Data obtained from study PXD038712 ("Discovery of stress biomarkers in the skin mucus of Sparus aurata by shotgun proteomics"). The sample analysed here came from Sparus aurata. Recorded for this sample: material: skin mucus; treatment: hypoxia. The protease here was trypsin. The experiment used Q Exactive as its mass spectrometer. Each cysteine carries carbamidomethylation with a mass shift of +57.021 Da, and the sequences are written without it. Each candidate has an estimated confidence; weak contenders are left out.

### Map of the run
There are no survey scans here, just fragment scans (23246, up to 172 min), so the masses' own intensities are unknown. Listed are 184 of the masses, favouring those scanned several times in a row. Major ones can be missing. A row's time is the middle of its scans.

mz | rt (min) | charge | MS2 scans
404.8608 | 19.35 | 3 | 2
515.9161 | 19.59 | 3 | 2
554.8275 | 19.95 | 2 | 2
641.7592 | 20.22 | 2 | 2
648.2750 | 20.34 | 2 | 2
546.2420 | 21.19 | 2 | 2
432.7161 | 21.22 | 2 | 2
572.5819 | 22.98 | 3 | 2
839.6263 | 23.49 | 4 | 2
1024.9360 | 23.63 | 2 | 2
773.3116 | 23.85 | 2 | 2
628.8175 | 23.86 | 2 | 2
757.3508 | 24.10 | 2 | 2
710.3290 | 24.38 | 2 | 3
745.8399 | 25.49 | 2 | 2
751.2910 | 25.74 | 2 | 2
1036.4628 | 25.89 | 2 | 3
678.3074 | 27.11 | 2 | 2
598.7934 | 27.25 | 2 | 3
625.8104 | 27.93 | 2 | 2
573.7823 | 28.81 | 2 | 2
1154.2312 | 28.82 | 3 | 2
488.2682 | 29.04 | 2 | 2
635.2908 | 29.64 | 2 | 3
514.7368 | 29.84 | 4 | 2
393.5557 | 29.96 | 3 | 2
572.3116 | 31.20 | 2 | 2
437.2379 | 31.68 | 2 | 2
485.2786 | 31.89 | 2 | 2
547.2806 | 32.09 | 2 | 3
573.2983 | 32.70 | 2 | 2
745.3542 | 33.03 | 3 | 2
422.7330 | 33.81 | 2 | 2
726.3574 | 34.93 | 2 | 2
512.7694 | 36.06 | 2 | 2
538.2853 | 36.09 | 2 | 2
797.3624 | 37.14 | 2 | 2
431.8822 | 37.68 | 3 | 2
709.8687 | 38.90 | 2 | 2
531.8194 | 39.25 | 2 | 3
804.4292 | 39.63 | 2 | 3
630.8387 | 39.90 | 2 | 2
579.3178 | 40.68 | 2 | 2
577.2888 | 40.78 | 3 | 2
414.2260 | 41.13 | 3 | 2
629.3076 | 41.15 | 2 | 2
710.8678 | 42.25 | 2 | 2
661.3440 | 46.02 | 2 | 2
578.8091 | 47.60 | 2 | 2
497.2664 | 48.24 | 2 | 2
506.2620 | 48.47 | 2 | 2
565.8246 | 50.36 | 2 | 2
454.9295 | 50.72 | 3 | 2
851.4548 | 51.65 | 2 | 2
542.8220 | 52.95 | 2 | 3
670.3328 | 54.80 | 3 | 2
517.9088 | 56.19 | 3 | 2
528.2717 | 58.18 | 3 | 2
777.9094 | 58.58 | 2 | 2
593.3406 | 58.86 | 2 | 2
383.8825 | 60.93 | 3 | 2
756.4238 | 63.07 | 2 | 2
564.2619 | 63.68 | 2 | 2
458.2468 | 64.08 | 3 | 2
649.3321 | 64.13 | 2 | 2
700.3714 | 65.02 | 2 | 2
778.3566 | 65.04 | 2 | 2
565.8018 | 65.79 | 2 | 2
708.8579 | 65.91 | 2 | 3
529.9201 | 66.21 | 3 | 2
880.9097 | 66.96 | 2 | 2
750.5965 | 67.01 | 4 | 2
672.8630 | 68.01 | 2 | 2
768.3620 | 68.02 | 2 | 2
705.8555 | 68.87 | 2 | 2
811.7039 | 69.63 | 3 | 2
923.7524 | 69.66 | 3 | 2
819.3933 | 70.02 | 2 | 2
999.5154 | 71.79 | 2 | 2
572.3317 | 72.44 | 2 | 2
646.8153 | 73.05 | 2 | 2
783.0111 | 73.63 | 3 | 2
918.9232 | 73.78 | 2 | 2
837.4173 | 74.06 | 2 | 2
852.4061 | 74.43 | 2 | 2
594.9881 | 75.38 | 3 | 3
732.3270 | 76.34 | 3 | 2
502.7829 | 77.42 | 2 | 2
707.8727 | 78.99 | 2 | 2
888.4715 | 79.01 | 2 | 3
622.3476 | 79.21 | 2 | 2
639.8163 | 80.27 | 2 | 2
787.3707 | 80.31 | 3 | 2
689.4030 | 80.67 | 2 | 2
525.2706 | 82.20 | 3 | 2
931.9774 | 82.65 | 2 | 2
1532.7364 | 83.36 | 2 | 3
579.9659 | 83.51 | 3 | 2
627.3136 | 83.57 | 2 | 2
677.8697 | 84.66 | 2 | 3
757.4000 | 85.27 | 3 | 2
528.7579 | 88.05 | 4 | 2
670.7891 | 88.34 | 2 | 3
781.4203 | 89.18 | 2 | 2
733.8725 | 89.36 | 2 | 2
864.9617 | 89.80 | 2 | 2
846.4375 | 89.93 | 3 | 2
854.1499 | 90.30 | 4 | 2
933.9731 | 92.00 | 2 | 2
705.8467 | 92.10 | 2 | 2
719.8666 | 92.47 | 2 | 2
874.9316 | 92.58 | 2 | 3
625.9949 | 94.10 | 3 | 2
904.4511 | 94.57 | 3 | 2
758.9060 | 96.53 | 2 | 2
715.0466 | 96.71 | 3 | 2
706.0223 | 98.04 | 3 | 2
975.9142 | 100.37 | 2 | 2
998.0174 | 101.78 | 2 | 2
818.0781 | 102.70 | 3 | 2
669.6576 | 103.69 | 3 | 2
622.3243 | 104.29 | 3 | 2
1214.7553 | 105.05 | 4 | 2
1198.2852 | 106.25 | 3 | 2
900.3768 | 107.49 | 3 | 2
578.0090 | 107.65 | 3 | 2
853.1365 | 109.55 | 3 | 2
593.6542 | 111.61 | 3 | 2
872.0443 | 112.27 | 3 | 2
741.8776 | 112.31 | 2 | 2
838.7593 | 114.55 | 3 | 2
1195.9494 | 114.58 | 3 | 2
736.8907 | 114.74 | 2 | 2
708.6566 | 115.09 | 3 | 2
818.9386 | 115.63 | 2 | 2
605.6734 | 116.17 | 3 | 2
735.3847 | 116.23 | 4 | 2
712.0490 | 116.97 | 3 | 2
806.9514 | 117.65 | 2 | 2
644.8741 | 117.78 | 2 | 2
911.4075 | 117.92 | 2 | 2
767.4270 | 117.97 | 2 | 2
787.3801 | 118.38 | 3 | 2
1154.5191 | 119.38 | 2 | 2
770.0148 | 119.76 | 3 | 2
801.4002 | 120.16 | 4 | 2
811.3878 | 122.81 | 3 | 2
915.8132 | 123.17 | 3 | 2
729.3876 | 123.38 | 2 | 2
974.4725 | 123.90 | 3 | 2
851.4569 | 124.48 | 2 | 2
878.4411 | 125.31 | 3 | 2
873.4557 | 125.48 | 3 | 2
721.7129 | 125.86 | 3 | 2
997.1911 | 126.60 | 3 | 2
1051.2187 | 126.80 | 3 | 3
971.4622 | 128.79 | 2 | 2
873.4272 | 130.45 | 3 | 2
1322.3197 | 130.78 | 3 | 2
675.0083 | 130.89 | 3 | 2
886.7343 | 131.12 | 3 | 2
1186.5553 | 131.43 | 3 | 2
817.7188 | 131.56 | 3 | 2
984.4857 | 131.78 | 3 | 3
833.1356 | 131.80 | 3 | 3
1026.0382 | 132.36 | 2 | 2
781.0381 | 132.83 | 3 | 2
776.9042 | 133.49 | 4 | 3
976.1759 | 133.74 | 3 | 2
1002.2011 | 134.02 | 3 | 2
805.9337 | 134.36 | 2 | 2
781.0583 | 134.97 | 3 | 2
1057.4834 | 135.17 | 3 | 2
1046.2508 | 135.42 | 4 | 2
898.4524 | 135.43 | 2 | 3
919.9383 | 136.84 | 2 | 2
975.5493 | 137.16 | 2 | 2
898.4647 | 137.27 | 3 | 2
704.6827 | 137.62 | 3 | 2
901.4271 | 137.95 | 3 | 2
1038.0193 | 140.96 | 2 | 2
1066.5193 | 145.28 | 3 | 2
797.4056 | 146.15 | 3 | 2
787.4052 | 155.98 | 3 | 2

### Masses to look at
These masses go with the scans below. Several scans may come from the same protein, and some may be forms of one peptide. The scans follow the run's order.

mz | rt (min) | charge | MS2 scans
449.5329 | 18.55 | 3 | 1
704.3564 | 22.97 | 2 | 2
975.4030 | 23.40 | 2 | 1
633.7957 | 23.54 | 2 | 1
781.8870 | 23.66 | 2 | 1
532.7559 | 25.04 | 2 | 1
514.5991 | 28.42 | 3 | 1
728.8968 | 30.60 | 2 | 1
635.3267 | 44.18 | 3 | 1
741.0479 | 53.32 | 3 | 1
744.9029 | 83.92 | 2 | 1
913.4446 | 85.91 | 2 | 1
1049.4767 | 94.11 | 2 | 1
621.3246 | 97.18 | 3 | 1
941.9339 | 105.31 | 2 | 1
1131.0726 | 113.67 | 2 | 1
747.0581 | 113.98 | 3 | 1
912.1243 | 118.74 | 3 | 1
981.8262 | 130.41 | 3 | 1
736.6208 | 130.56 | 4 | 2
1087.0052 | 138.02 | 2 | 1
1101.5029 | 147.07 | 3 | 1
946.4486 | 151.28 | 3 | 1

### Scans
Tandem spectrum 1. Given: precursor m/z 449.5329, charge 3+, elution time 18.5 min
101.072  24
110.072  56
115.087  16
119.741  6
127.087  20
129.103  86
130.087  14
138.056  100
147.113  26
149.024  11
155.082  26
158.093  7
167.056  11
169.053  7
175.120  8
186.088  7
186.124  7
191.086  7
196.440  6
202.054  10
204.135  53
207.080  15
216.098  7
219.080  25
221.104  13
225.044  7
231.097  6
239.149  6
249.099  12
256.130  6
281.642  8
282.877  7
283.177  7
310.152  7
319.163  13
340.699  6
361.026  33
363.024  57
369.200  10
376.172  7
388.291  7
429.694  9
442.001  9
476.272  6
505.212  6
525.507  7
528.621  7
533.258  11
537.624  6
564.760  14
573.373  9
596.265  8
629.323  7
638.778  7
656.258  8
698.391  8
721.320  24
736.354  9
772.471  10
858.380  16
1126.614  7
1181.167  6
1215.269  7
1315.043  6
Peak identities: y1-H2O = 129.10; imm(H) = 110.07; y2 = 204.14; y1 = 147.11; b2-CH4SO = 155.08; b2 = 219.08; y7 = 721.32; imm(Q) = 101.07; y8 = 858.38; y11^2+ = 564.76; y1-NH3 = 130.09; y3 = 319.16; y5 = 533.26; y8^2+ = 429.69; a2 = 191.09; y2-H2O = 186.12
Best candidate: AM(+15.99)AAQHGMVDDGK
Confidence: very strong

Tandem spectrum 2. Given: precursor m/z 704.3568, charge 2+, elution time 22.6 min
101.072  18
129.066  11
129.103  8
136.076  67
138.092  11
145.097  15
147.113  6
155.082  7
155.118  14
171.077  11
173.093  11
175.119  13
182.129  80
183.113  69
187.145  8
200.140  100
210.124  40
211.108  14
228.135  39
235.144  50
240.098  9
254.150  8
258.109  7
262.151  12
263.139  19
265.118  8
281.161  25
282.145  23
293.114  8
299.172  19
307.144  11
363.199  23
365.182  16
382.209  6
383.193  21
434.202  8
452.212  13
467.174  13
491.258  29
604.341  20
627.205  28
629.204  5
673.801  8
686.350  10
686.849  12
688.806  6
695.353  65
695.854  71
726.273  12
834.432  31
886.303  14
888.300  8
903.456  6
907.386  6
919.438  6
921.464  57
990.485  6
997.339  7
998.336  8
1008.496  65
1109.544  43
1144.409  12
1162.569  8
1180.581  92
Peak identities: a2 = 200.14; y11 = 1180.58; precursor-H2O^2+ iso1 = 695.85; precursor-H2O^2+ = 695.35; y9 = 1008.50; y8 = 921.46; y10 = 1109.54; b2-H2O = 210.12; b2 = 228.14; y7 = 834.43; y4 = 491.26; b3-H2O = 281.16; y3 = 363.20; b3-NH3 = 282.15; b4-NH3 = 383.19; y5 = 604.34; b3 = 299.17; a1 = 101.07; internal-AT-CO = 145.10; b2-NH3 = 211.11; y1 = 175.12; y2 = 262.15; internal-AT = 173.09; y11-H2O = 1162.57; internal-AT-H2O = 155.08; y9-H2O = 990.49; b4-H2O = 382.21; y8-H2O = 903.46
Best candidate: QVATSSETLQTSR
Confidence: very strong

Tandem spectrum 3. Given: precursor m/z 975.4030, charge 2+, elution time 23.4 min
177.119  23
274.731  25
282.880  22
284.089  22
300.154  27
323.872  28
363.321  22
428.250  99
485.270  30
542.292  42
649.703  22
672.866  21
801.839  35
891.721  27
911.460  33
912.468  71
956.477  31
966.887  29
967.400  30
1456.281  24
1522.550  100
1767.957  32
Peak identities: b13 = 1522.55; y4 = 428.25; y6 = 542.29; y14^2+ = 801.84; y9 = 956.48; y5 = 485.27; precursor-NH3^2+ = 966.89
Best candidate: (+42.01)-SSMNQCEDREEGGPPSK
Confidence: strong

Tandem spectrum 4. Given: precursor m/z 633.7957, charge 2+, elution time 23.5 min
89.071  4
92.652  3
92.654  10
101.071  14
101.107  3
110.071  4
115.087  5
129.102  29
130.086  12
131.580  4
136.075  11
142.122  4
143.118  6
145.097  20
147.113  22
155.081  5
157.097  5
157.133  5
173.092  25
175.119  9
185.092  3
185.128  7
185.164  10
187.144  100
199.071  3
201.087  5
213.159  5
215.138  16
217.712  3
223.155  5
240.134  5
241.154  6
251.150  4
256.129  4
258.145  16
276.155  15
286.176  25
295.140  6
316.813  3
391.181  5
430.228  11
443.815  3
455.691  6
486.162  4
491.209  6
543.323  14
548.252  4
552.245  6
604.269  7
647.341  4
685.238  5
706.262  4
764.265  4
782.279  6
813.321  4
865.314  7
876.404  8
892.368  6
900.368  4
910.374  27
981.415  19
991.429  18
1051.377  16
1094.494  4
Peak identities: y1-H2O = 129.10; y8 = 910.37; b3 = 286.18; b2 = 173.09; y1 = 147.11; a2 = 145.10; y9 = 981.42; b10 = 991.43; y2-H2O = 258.15; y2 = 276.16; y1-NH3 = 130.09; b9 = 876.40; y9^2+ = 491.21; y8^2+ = 455.69; y8-H2O = 892.37; b2-H2O = 155.08; y3 = 391.18; y7 = 813.32; y10 = 1094.49; internal-APS = 256.13; imm(K) = 101.11
Best candidate: TAIAPSTPDDEK plus a sodium ion in place of a proton (+21.982 Da), site not determined
Confidence: strong

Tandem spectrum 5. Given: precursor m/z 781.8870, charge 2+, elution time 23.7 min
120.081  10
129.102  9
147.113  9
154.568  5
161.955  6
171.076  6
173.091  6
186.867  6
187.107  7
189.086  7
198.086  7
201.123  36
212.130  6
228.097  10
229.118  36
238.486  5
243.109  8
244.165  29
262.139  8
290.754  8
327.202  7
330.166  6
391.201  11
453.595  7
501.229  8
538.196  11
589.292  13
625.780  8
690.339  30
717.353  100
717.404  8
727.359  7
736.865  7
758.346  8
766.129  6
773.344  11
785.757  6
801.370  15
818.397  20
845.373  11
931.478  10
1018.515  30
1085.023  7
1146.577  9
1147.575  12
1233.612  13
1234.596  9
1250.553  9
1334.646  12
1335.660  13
Peak identities: a2 = 201.12; b2 = 229.12; y9 = 1018.52; y6 = 690.34; y7 = 818.40; y7-NH3 = 801.37; y5 = 589.29; y12 = 1233.61; y13 iso1 = 1335.66; y11 iso1 = 1147.58; y13 = 1334.65; y8 = 931.48; y1 = 147.11; y1-H2O = 129.10; y11 = 1146.58; y2 = 262.14; y4-NH3 = 501.23; internal-TS = 189.09; b8-H2O = 727.36; b3 = 330.17; internal-TA = 173.09; internal-TS-H2O = 171.08
Best candidate: VETSGASLQTAQQDK
Confidence: very strong

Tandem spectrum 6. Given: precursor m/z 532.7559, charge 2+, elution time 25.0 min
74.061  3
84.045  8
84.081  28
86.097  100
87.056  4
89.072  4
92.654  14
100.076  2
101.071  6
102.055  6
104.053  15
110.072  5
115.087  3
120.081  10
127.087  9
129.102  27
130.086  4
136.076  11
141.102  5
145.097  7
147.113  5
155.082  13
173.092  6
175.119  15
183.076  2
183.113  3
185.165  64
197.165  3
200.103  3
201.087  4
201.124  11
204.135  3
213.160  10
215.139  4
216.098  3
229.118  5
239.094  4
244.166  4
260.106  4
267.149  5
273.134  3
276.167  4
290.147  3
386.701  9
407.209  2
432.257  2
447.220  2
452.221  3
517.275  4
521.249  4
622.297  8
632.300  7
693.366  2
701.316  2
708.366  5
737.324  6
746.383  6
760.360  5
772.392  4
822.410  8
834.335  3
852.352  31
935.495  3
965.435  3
Peak identities: imm(L/I) = 86.10; a2 = 185.17; y7 = 852.35; imm(M) = 104.05; y1 = 175.12; internal-ID-CO = 201.12; b2 = 213.16; y5 = 622.30; y6 = 737.32; internal-ID = 229.12; y4 = 521.25; imm(N) = 87.06; y2 = 276.17; imm(T) = 74.06; y7-H2O = 834.34; y8 = 965.44; internal-TN = 216.10; y3 = 407.21
Best candidate: VIDDTNMTR
Confidence: very strong

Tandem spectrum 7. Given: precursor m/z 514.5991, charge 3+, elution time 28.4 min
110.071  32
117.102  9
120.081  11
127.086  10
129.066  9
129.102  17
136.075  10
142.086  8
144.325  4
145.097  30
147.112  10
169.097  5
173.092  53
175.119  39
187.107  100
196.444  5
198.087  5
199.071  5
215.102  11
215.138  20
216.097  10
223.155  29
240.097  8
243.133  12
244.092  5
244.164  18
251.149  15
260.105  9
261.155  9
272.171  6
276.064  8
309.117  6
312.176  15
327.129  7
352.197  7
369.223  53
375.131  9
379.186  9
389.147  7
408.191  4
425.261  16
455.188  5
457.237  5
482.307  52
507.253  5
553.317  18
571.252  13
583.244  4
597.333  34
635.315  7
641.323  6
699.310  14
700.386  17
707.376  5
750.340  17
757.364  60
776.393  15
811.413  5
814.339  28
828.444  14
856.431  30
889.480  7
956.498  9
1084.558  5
Peak identities: y1 = 175.12; imm(H) = 110.07; a2 = 215.14; y4 = 553.32; y5 = 700.39; y3 = 425.26; y2 = 312.18; y6 = 828.44; b2 = 243.13; imm(F) = 120.08; y7 = 956.50; y10-H2O^2+ = 641.32; y6-NH3 = 811.41; y8 = 1084.56
Best candidate: IEQSQQQFQIHR
Confidence: very strong
Probable second peptide in the scan: DVDGAYM(+15.99)NK/2 at m/z 514.72, with y1 = 147.11; b2 = 215.10; y2 = 261.16; y3 = 408.19; y4 = 571.25; y6 = 699.31; y7 = 814.34

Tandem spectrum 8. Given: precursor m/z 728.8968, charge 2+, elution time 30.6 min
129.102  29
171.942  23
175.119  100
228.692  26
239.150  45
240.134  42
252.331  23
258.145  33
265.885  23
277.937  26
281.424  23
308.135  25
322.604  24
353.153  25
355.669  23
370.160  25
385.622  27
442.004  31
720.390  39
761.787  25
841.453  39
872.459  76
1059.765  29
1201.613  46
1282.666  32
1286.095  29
Peak identities: y1 = 175.12; y8 = 872.46; y11 = 1201.61; b2-NH3 = 239.15; b8 = 841.45; precursor-NH3^2+ = 720.39; b12 = 1282.67
Best candidate: VRSLEAANAQLER
Confidence: strong

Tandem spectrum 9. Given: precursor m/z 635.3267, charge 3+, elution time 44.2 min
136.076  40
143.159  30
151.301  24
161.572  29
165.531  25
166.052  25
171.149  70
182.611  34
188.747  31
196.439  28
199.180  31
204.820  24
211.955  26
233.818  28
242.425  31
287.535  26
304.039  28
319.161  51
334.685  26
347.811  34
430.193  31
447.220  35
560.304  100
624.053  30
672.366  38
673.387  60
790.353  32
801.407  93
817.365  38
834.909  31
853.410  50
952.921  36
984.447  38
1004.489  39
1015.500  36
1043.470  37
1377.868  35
Peak identities: y5 = 560.30; b7 = 801.41; a2 = 171.15; y6 = 673.39; y3 = 319.16; y15^2+ = 853.41; y9 = 1004.49; b6 = 672.37; b9 = 1015.50; y4 = 447.22; y4-NH3 = 430.19
Best candidate: VVSRTEEVDSEIIQGDK
Confidence: very strong

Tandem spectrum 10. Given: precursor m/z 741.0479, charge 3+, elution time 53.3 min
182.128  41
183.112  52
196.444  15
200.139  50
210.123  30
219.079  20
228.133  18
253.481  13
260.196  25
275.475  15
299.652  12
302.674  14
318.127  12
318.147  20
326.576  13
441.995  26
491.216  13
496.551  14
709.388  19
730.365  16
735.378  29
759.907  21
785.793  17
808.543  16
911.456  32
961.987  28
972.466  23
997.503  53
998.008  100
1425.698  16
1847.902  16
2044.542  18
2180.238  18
Peak identities: y18^2+ iso1 = 998.01; y18^2+ = 997.50; a2 = 200.14; y16^2+ = 911.46; b2-H2O = 210.12; precursor-NH3^3+ = 735.38; y17^2+ = 961.99; y2 = 260.20; b18-H2O^2+ = 972.47; y13^2+ = 759.91; y12^2+ = 709.39; b2 = 228.13; internal-SET = 318.13
Best candidate: QVATSSETLQTSRSEINELK
Confidence: strong

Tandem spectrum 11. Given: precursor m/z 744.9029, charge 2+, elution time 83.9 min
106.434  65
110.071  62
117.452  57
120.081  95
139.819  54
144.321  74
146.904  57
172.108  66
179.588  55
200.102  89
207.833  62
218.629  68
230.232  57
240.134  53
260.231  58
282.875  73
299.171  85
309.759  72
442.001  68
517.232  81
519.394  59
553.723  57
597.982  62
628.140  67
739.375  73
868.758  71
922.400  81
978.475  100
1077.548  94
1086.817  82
Peak identities: y8 = 978.48; y9 = 1077.55; b2 = 200.10; b3 = 299.17; a2 = 172.11
Best candidate: QAVIVLNCVGPYR
Confidence: strong

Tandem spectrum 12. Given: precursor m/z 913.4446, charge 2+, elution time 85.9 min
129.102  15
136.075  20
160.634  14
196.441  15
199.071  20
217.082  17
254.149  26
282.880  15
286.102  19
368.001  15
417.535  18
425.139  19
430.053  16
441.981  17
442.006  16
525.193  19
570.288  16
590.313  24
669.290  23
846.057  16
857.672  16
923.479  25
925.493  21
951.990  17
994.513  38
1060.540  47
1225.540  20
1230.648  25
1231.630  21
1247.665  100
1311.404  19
Peak identities: y12 = 1247.67; y9 = 994.51; internal-PGV = 254.15; y12-NH3 = 1230.65; y8 = 923.48; y5 = 590.31; b2-H2O = 199.07; b3-H2O = 286.10; b2 = 217.08; y1-H2O = 129.10
Best candidate: DTSSSTPGVAFSVDNTIK
Confidence: strong

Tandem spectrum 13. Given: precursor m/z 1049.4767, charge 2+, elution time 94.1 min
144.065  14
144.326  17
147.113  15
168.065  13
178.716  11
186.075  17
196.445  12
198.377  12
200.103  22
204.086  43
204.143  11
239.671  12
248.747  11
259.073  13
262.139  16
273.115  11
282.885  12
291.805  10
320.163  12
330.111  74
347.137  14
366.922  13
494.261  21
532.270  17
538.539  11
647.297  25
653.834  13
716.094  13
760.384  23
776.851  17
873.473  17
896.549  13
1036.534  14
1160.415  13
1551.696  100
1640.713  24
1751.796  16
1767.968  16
Peak identities: y13 = 1551.70; b3-NH3 = 330.11; y6 = 647.30; y7 = 760.38; b2 = 200.10; y5 = 532.27; y8 = 873.47; y15 = 1751.80; y2 = 262.14; y1 = 147.11; y9 = 1036.53; b3 = 347.14
Best candidate: QAM(+15.99)LSPEECYILDNGVDK
Confidence: very strong

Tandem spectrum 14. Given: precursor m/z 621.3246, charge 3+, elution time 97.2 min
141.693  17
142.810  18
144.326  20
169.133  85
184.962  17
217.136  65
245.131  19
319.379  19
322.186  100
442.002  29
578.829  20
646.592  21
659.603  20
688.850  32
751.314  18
Peak identities: y2 = 322.19; a2 = 217.14; y12^2+ = 688.85; b2 = 245.13
Best candidate: LMLQIDNGRLAAEDFR
Confidence: weak

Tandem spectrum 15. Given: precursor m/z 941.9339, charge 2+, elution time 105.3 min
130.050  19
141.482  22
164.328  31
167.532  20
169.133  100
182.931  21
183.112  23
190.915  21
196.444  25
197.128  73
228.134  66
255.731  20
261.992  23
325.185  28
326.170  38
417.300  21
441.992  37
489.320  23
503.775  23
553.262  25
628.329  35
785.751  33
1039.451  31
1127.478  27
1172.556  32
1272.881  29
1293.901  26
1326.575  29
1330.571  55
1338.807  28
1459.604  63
Peak identities: b2 = 228.13; y12 = 1459.60; y11 = 1330.57; internal-PVE = 326.17; y8 = 1039.45; b3 = 325.19; y4 = 553.26
Best candidate: INPVEGFSANWDYENK
Confidence: strong

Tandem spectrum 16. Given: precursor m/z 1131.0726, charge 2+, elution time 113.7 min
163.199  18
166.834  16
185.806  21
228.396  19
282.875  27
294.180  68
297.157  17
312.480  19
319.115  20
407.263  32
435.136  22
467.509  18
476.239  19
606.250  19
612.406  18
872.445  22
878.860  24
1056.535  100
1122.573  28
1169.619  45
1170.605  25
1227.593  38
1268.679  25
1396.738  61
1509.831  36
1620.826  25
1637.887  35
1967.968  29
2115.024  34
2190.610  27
Peak identities: y10 = 1056.54; y2 = 294.18; y13 = 1396.74; y11 = 1169.62; y14 = 1509.83; y15 = 1637.89; b20 = 2115.02; y3 = 407.26; b19 = 1967.97; precursor-NH3^2+ = 1122.57; y12 = 1268.68; b6-H2O = 606.25; internal-PAGA = 297.16
Best candidate: GYSNTTQIQVLPAGAETTLFK + a sodium ion in place of a proton (+21.982 Da) (site open)
Confidence: weak

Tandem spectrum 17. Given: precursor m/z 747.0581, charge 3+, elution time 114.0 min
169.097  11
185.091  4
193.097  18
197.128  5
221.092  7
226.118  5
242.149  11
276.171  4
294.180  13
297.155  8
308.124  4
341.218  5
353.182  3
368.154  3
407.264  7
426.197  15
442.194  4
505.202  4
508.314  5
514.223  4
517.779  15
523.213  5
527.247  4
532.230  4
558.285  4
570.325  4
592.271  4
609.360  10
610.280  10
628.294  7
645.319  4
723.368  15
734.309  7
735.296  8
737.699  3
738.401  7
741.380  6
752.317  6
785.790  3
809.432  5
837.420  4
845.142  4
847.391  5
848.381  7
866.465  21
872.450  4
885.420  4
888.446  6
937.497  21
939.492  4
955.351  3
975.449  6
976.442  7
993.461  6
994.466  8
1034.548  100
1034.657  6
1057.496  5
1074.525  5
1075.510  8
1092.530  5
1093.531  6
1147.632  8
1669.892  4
Peak identities: y10 = 1034.55; y8 = 866.47; y9 = 937.50; a2 = 193.10; internal-PAGAE = 426.20; y10^2+ = 517.78; y2 = 294.18; internal-PA = 169.10; internal-QI = 242.15; y5 = 609.36; internal-PAGA = 297.16; b10-NH3 = 1075.51; b7-NH3 = 735.30; y11 = 1147.63; y6 = 738.40; b9-NH3 = 976.44; y3 = 407.26; b8-NH3 = 848.38; b7-H2O = 734.31; b2 = 221.09; precursor-NH3^3+ = 741.38; b7 = 752.32; b10 iso1 = 1093.53; b9-H2O = 975.45; b9 = 993.46; b5 = 523.21; y4 = 508.31; internal-IQV = 341.22; internal-PAG = 226.12; b10-H2O = 1074.53; y7 = 809.43; b10 = 1092.53; b8-H2O = 847.39; y2-H2O = 276.17; b5-H2O = 505.20; internal-PAGAET = 527.25; b3 = 308.12
Best candidate: GYSNTTQIQVLPAGAETTLFK
Confidence: very strong

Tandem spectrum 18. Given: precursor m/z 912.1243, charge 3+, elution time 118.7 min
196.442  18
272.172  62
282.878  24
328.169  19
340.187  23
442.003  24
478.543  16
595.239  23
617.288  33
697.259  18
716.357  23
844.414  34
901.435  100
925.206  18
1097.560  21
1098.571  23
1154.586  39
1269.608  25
Peak identities: y9 = 901.44; y2 = 272.17; y12 = 1154.59; y8 = 844.41; y5 = 617.29; y13 = 1269.61; y11 iso1 = 1098.57; internal-PLE = 340.19; y6 = 716.36; y11 = 1097.56
Best candidate: TANNNSLLPLELGGADGPVGGAVESEPR
Confidence: strong

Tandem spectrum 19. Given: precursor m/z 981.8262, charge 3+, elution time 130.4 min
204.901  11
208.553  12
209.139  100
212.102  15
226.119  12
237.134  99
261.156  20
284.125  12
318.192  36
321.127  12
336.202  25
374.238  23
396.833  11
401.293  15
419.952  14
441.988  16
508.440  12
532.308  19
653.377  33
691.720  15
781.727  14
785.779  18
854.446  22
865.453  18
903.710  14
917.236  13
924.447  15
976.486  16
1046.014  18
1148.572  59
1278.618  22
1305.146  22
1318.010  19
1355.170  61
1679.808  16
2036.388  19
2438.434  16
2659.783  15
Peak identities: a2 = 209.14; b2 = 237.13; y11 = 1148.57; b3-H2O = 318.19; b6 = 653.38; b3 = 336.20; y4 = 374.24; b9 = 854.45; y3 = 261.16; y6 = 532.31; y8 = 865.45; internal-PAD = 284.13
Best candidate: HVVGFLGGSPSQVSEGKEPADFWSALGGK
Confidence: strong

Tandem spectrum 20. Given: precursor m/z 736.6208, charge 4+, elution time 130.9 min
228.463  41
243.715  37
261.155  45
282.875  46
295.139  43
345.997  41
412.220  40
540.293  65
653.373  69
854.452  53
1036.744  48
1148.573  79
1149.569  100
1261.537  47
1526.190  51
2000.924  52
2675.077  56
Same neutral mass as scan 19, in a different charge state. Shared peaks include that scan's b6, b9, y3 and y11.
Peak identities: b12-NH3 = 1149.57; y11 = 1148.57; b6 = 653.37; b5 = 540.29; b9 = 854.45; y3 = 261.16; internal-PSQV = 412.22
Best candidate: HVVGFLGGSPSQVSEGKEPADFWSALGGK
Confidence: weak

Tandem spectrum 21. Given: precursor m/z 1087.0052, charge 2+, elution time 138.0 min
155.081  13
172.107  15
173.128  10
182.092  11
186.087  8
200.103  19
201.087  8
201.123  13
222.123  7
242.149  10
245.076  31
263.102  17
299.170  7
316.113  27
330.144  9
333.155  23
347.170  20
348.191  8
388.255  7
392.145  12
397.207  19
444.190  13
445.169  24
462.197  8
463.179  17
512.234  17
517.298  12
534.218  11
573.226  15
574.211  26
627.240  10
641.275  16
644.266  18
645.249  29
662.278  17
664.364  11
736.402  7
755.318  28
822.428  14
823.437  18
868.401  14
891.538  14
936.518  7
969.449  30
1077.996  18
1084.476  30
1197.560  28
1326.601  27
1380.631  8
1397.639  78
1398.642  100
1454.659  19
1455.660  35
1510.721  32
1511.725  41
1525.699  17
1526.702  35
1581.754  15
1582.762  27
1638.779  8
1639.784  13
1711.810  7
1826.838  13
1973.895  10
Peak identities: y12 iso1 = 1398.64; y12 = 1397.64; y13 iso1 = 1511.73; y13 = 1510.72; internal-DE = 245.08; y8 = 969.45; y9 = 1084.48; b6-NH3 = 645.25; y10 = 1197.56; y6 = 755.32; y11 = 1326.60; internal-DEA = 316.11; y14 iso1 = 1582.76; b5-NH3 = 574.21; b4-NH3 = 445.17; b3 = 347.17; y3 = 397.21; b2 = 200.10; b6-H2O = 644.27; internal-FD = 263.10; b6 = 662.28; y4 = 512.23; internal-AFDE = 463.18; y5 = 641.28; b5-H2O = 573.23; a2 = 172.11; y14 = 1581.75; y7 = 868.40; b4-H2O = 444.19; internal-FDE = 392.15; b2-H2O = 182.09; b3-NH3 = 330.14; internal-EA = 201.09; b4 = 462.20
Best candidate: QAFDEAIAELDTLNEDSYK with an M+1 precursor
Confidence: strong
Probable second peptide in the scan: SLFGQLAGGDCEISAFELQK/2 at m/z 1085.53, with b2 = 201.12; b3 = 348.19; y3 = 388.26; y4 = 517.30; y5 = 664.36; y7 = 822.43

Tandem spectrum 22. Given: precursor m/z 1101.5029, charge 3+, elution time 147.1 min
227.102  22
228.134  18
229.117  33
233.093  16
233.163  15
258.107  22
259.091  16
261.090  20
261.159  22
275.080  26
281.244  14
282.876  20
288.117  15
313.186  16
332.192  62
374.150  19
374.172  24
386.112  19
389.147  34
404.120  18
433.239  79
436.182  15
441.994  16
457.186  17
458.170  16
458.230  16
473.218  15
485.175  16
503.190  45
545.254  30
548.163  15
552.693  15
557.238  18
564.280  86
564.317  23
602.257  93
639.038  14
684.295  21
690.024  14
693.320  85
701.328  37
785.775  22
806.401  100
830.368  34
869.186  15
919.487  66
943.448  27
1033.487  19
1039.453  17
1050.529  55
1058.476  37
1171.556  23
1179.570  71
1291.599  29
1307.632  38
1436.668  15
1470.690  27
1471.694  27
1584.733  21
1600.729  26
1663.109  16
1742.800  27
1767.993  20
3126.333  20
Peak identities: y7 = 806.40; b5 = 602.26; y5 = 564.28; y6 = 693.32; y4 = 433.24; y10 = 1179.57; y8 = 919.49; y3 = 332.19; y9 = 1050.53; b4 = 503.19; y11 = 1307.63; b9 = 1058.48; b6 = 701.33; b7 = 830.37; b3 = 389.15; b2 = 229.12; y15 = 1742.80; y12 iso1 = 1471.69; y12 = 1470.69; b8 = 943.45; internal-CN = 275.08; internal-LME = 374.17; b10 = 1171.56; internal-QE = 258.11; y13 = 1584.73; b6-NH3 = 684.30; internal-ME = 261.09; internal-ECN-H2O = 386.11; internal-CNV = 374.15; internal-ECN = 404.12; internal-NVV = 313.19; b4-H2O = 485.18; internal-EE = 259.09; internal-MT = 233.09; internal-CNVV = 473.22; internal-EGT = 288.12; internal-GTNY = 436.18
Best candidate: VECNVVELDLMEEGTNYQEMLLEMTGQK
Confidence: very strong

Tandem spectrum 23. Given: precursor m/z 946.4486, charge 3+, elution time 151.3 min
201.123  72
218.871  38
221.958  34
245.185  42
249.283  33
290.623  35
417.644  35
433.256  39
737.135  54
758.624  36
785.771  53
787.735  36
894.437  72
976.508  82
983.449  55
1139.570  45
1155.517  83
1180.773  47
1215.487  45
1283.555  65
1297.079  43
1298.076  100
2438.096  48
Peak identities: b8 = 976.51; y11 = 1283.56; b16^2+ = 983.45; b9 = 1139.57; b22^2+ = 1297.08; y2 = 245.19
Best candidate: TLRDIETFYNTTVEEMPMNVADLL + a sodium ion in place of a proton (+21.982 Da) (site open)
Confidence: weak

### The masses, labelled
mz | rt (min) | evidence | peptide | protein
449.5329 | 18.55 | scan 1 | AM(+15.99)AAQHGMVDDGK | scinlb
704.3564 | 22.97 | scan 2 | QVATSSETLQTSR | Keratin 97 (A0A671TRP5) (or a close relative)
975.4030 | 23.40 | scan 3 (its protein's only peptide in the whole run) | (+42.01)-SSMNQCEDREEGGPPSK | B30.2/SPRY domain-containing protein (A0A671UIX4) (rests on one peptide)
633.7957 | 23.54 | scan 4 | TAIAPSTPDDEK, carrying a sodium ion in place of a proton (+21.982 Da) at an undetermined site | scinlb
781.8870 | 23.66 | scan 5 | VETSGASLQTAQQDK | a variant or close relative of lys
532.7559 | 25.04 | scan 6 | VIDDTNMTR | Keratin 18b (A0A671XAV3) (or a close relative)
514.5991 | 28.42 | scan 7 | IEQSQQQFQIHR | ARFIP1
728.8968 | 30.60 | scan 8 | VRSLEAANAQLER | Keratin 97 (A0A671TRP5) (or a close relative)
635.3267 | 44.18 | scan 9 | VVSRTEEVDSEIIQGDK | Keratin 97 (A0A671TRP5) (or a close relative)
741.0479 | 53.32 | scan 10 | QVATSSETLQTSRSEINELK | Keratin 97 (A0A671TRP5) (or a close relative)
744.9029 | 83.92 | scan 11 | QAVIVLNCVGPYR | SCCPDH
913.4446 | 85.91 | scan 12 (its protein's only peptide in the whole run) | DTSSSTPGVAFSVDNTIK | SHOC2 (rests on one peptide)
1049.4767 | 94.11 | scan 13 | QAM(+15.99)LSPEECYILDNGVDK | scinlb
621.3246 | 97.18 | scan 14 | LMLQIDNGRLAAEDFR (uncertain) | Keratin 97 (A0A671TRP5) (or a close relative), if the peptide is right
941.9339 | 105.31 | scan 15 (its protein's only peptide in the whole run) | INPVEGFSANWDYENK | COX4I1 (rests on one peptide)
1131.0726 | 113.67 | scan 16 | GYSNTTQIQVLPAGAETTLFK with a sodium ion in place of a proton (+21.982 Da) (unlocalised) (only a guess) | scinlb, if the peptide is right
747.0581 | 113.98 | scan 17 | GYSNTTQIQVLPAGAETTLFK | scinlb
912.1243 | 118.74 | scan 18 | TANNNSLLPLELGGADGPVGGAVESEPR | EDC4
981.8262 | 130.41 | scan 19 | HVVGFLGGSPSQVSEGKEPADFWSALGGK | scinlb
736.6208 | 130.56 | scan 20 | HVVGFLGGSPSQVSEGKEPADFWSALGGK (uncertain) | scinlb, if the peptide is right
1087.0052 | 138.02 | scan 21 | QAFDEAIAELDTLNEDSYK with an M+1 precursor | YWHAB
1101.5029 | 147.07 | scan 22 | VECNVVELDLMEEGTNYQEMLLEMTGQK | TXNRD3
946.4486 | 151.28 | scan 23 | TLRDIETFYNTTVEEMPMNVADLL plus a sodium ion in place of a proton (+21.982 Da), site not determined (only a guess) | RNA helicase (A0A671XKQ0), if the peptide is right

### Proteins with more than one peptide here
- Scans 1, 4, 13, 17 and 19: 5 peptides of Scinderin like b (scinlb, A0A671XSP4). These scans cover residues 233-244, 278-295, 325-345, 387-399 and 575-603 of its 731 residues. Scans 16 and 20 may belong here too.
- Scans 2, 8, 9 and 10: 4 peptides of Keratin 97 (LOC115578798, A0A671TRP5). These scans cover residues 86-98, 269-288 and 413-429 of its 430 residues. Scan 14 may belong here too.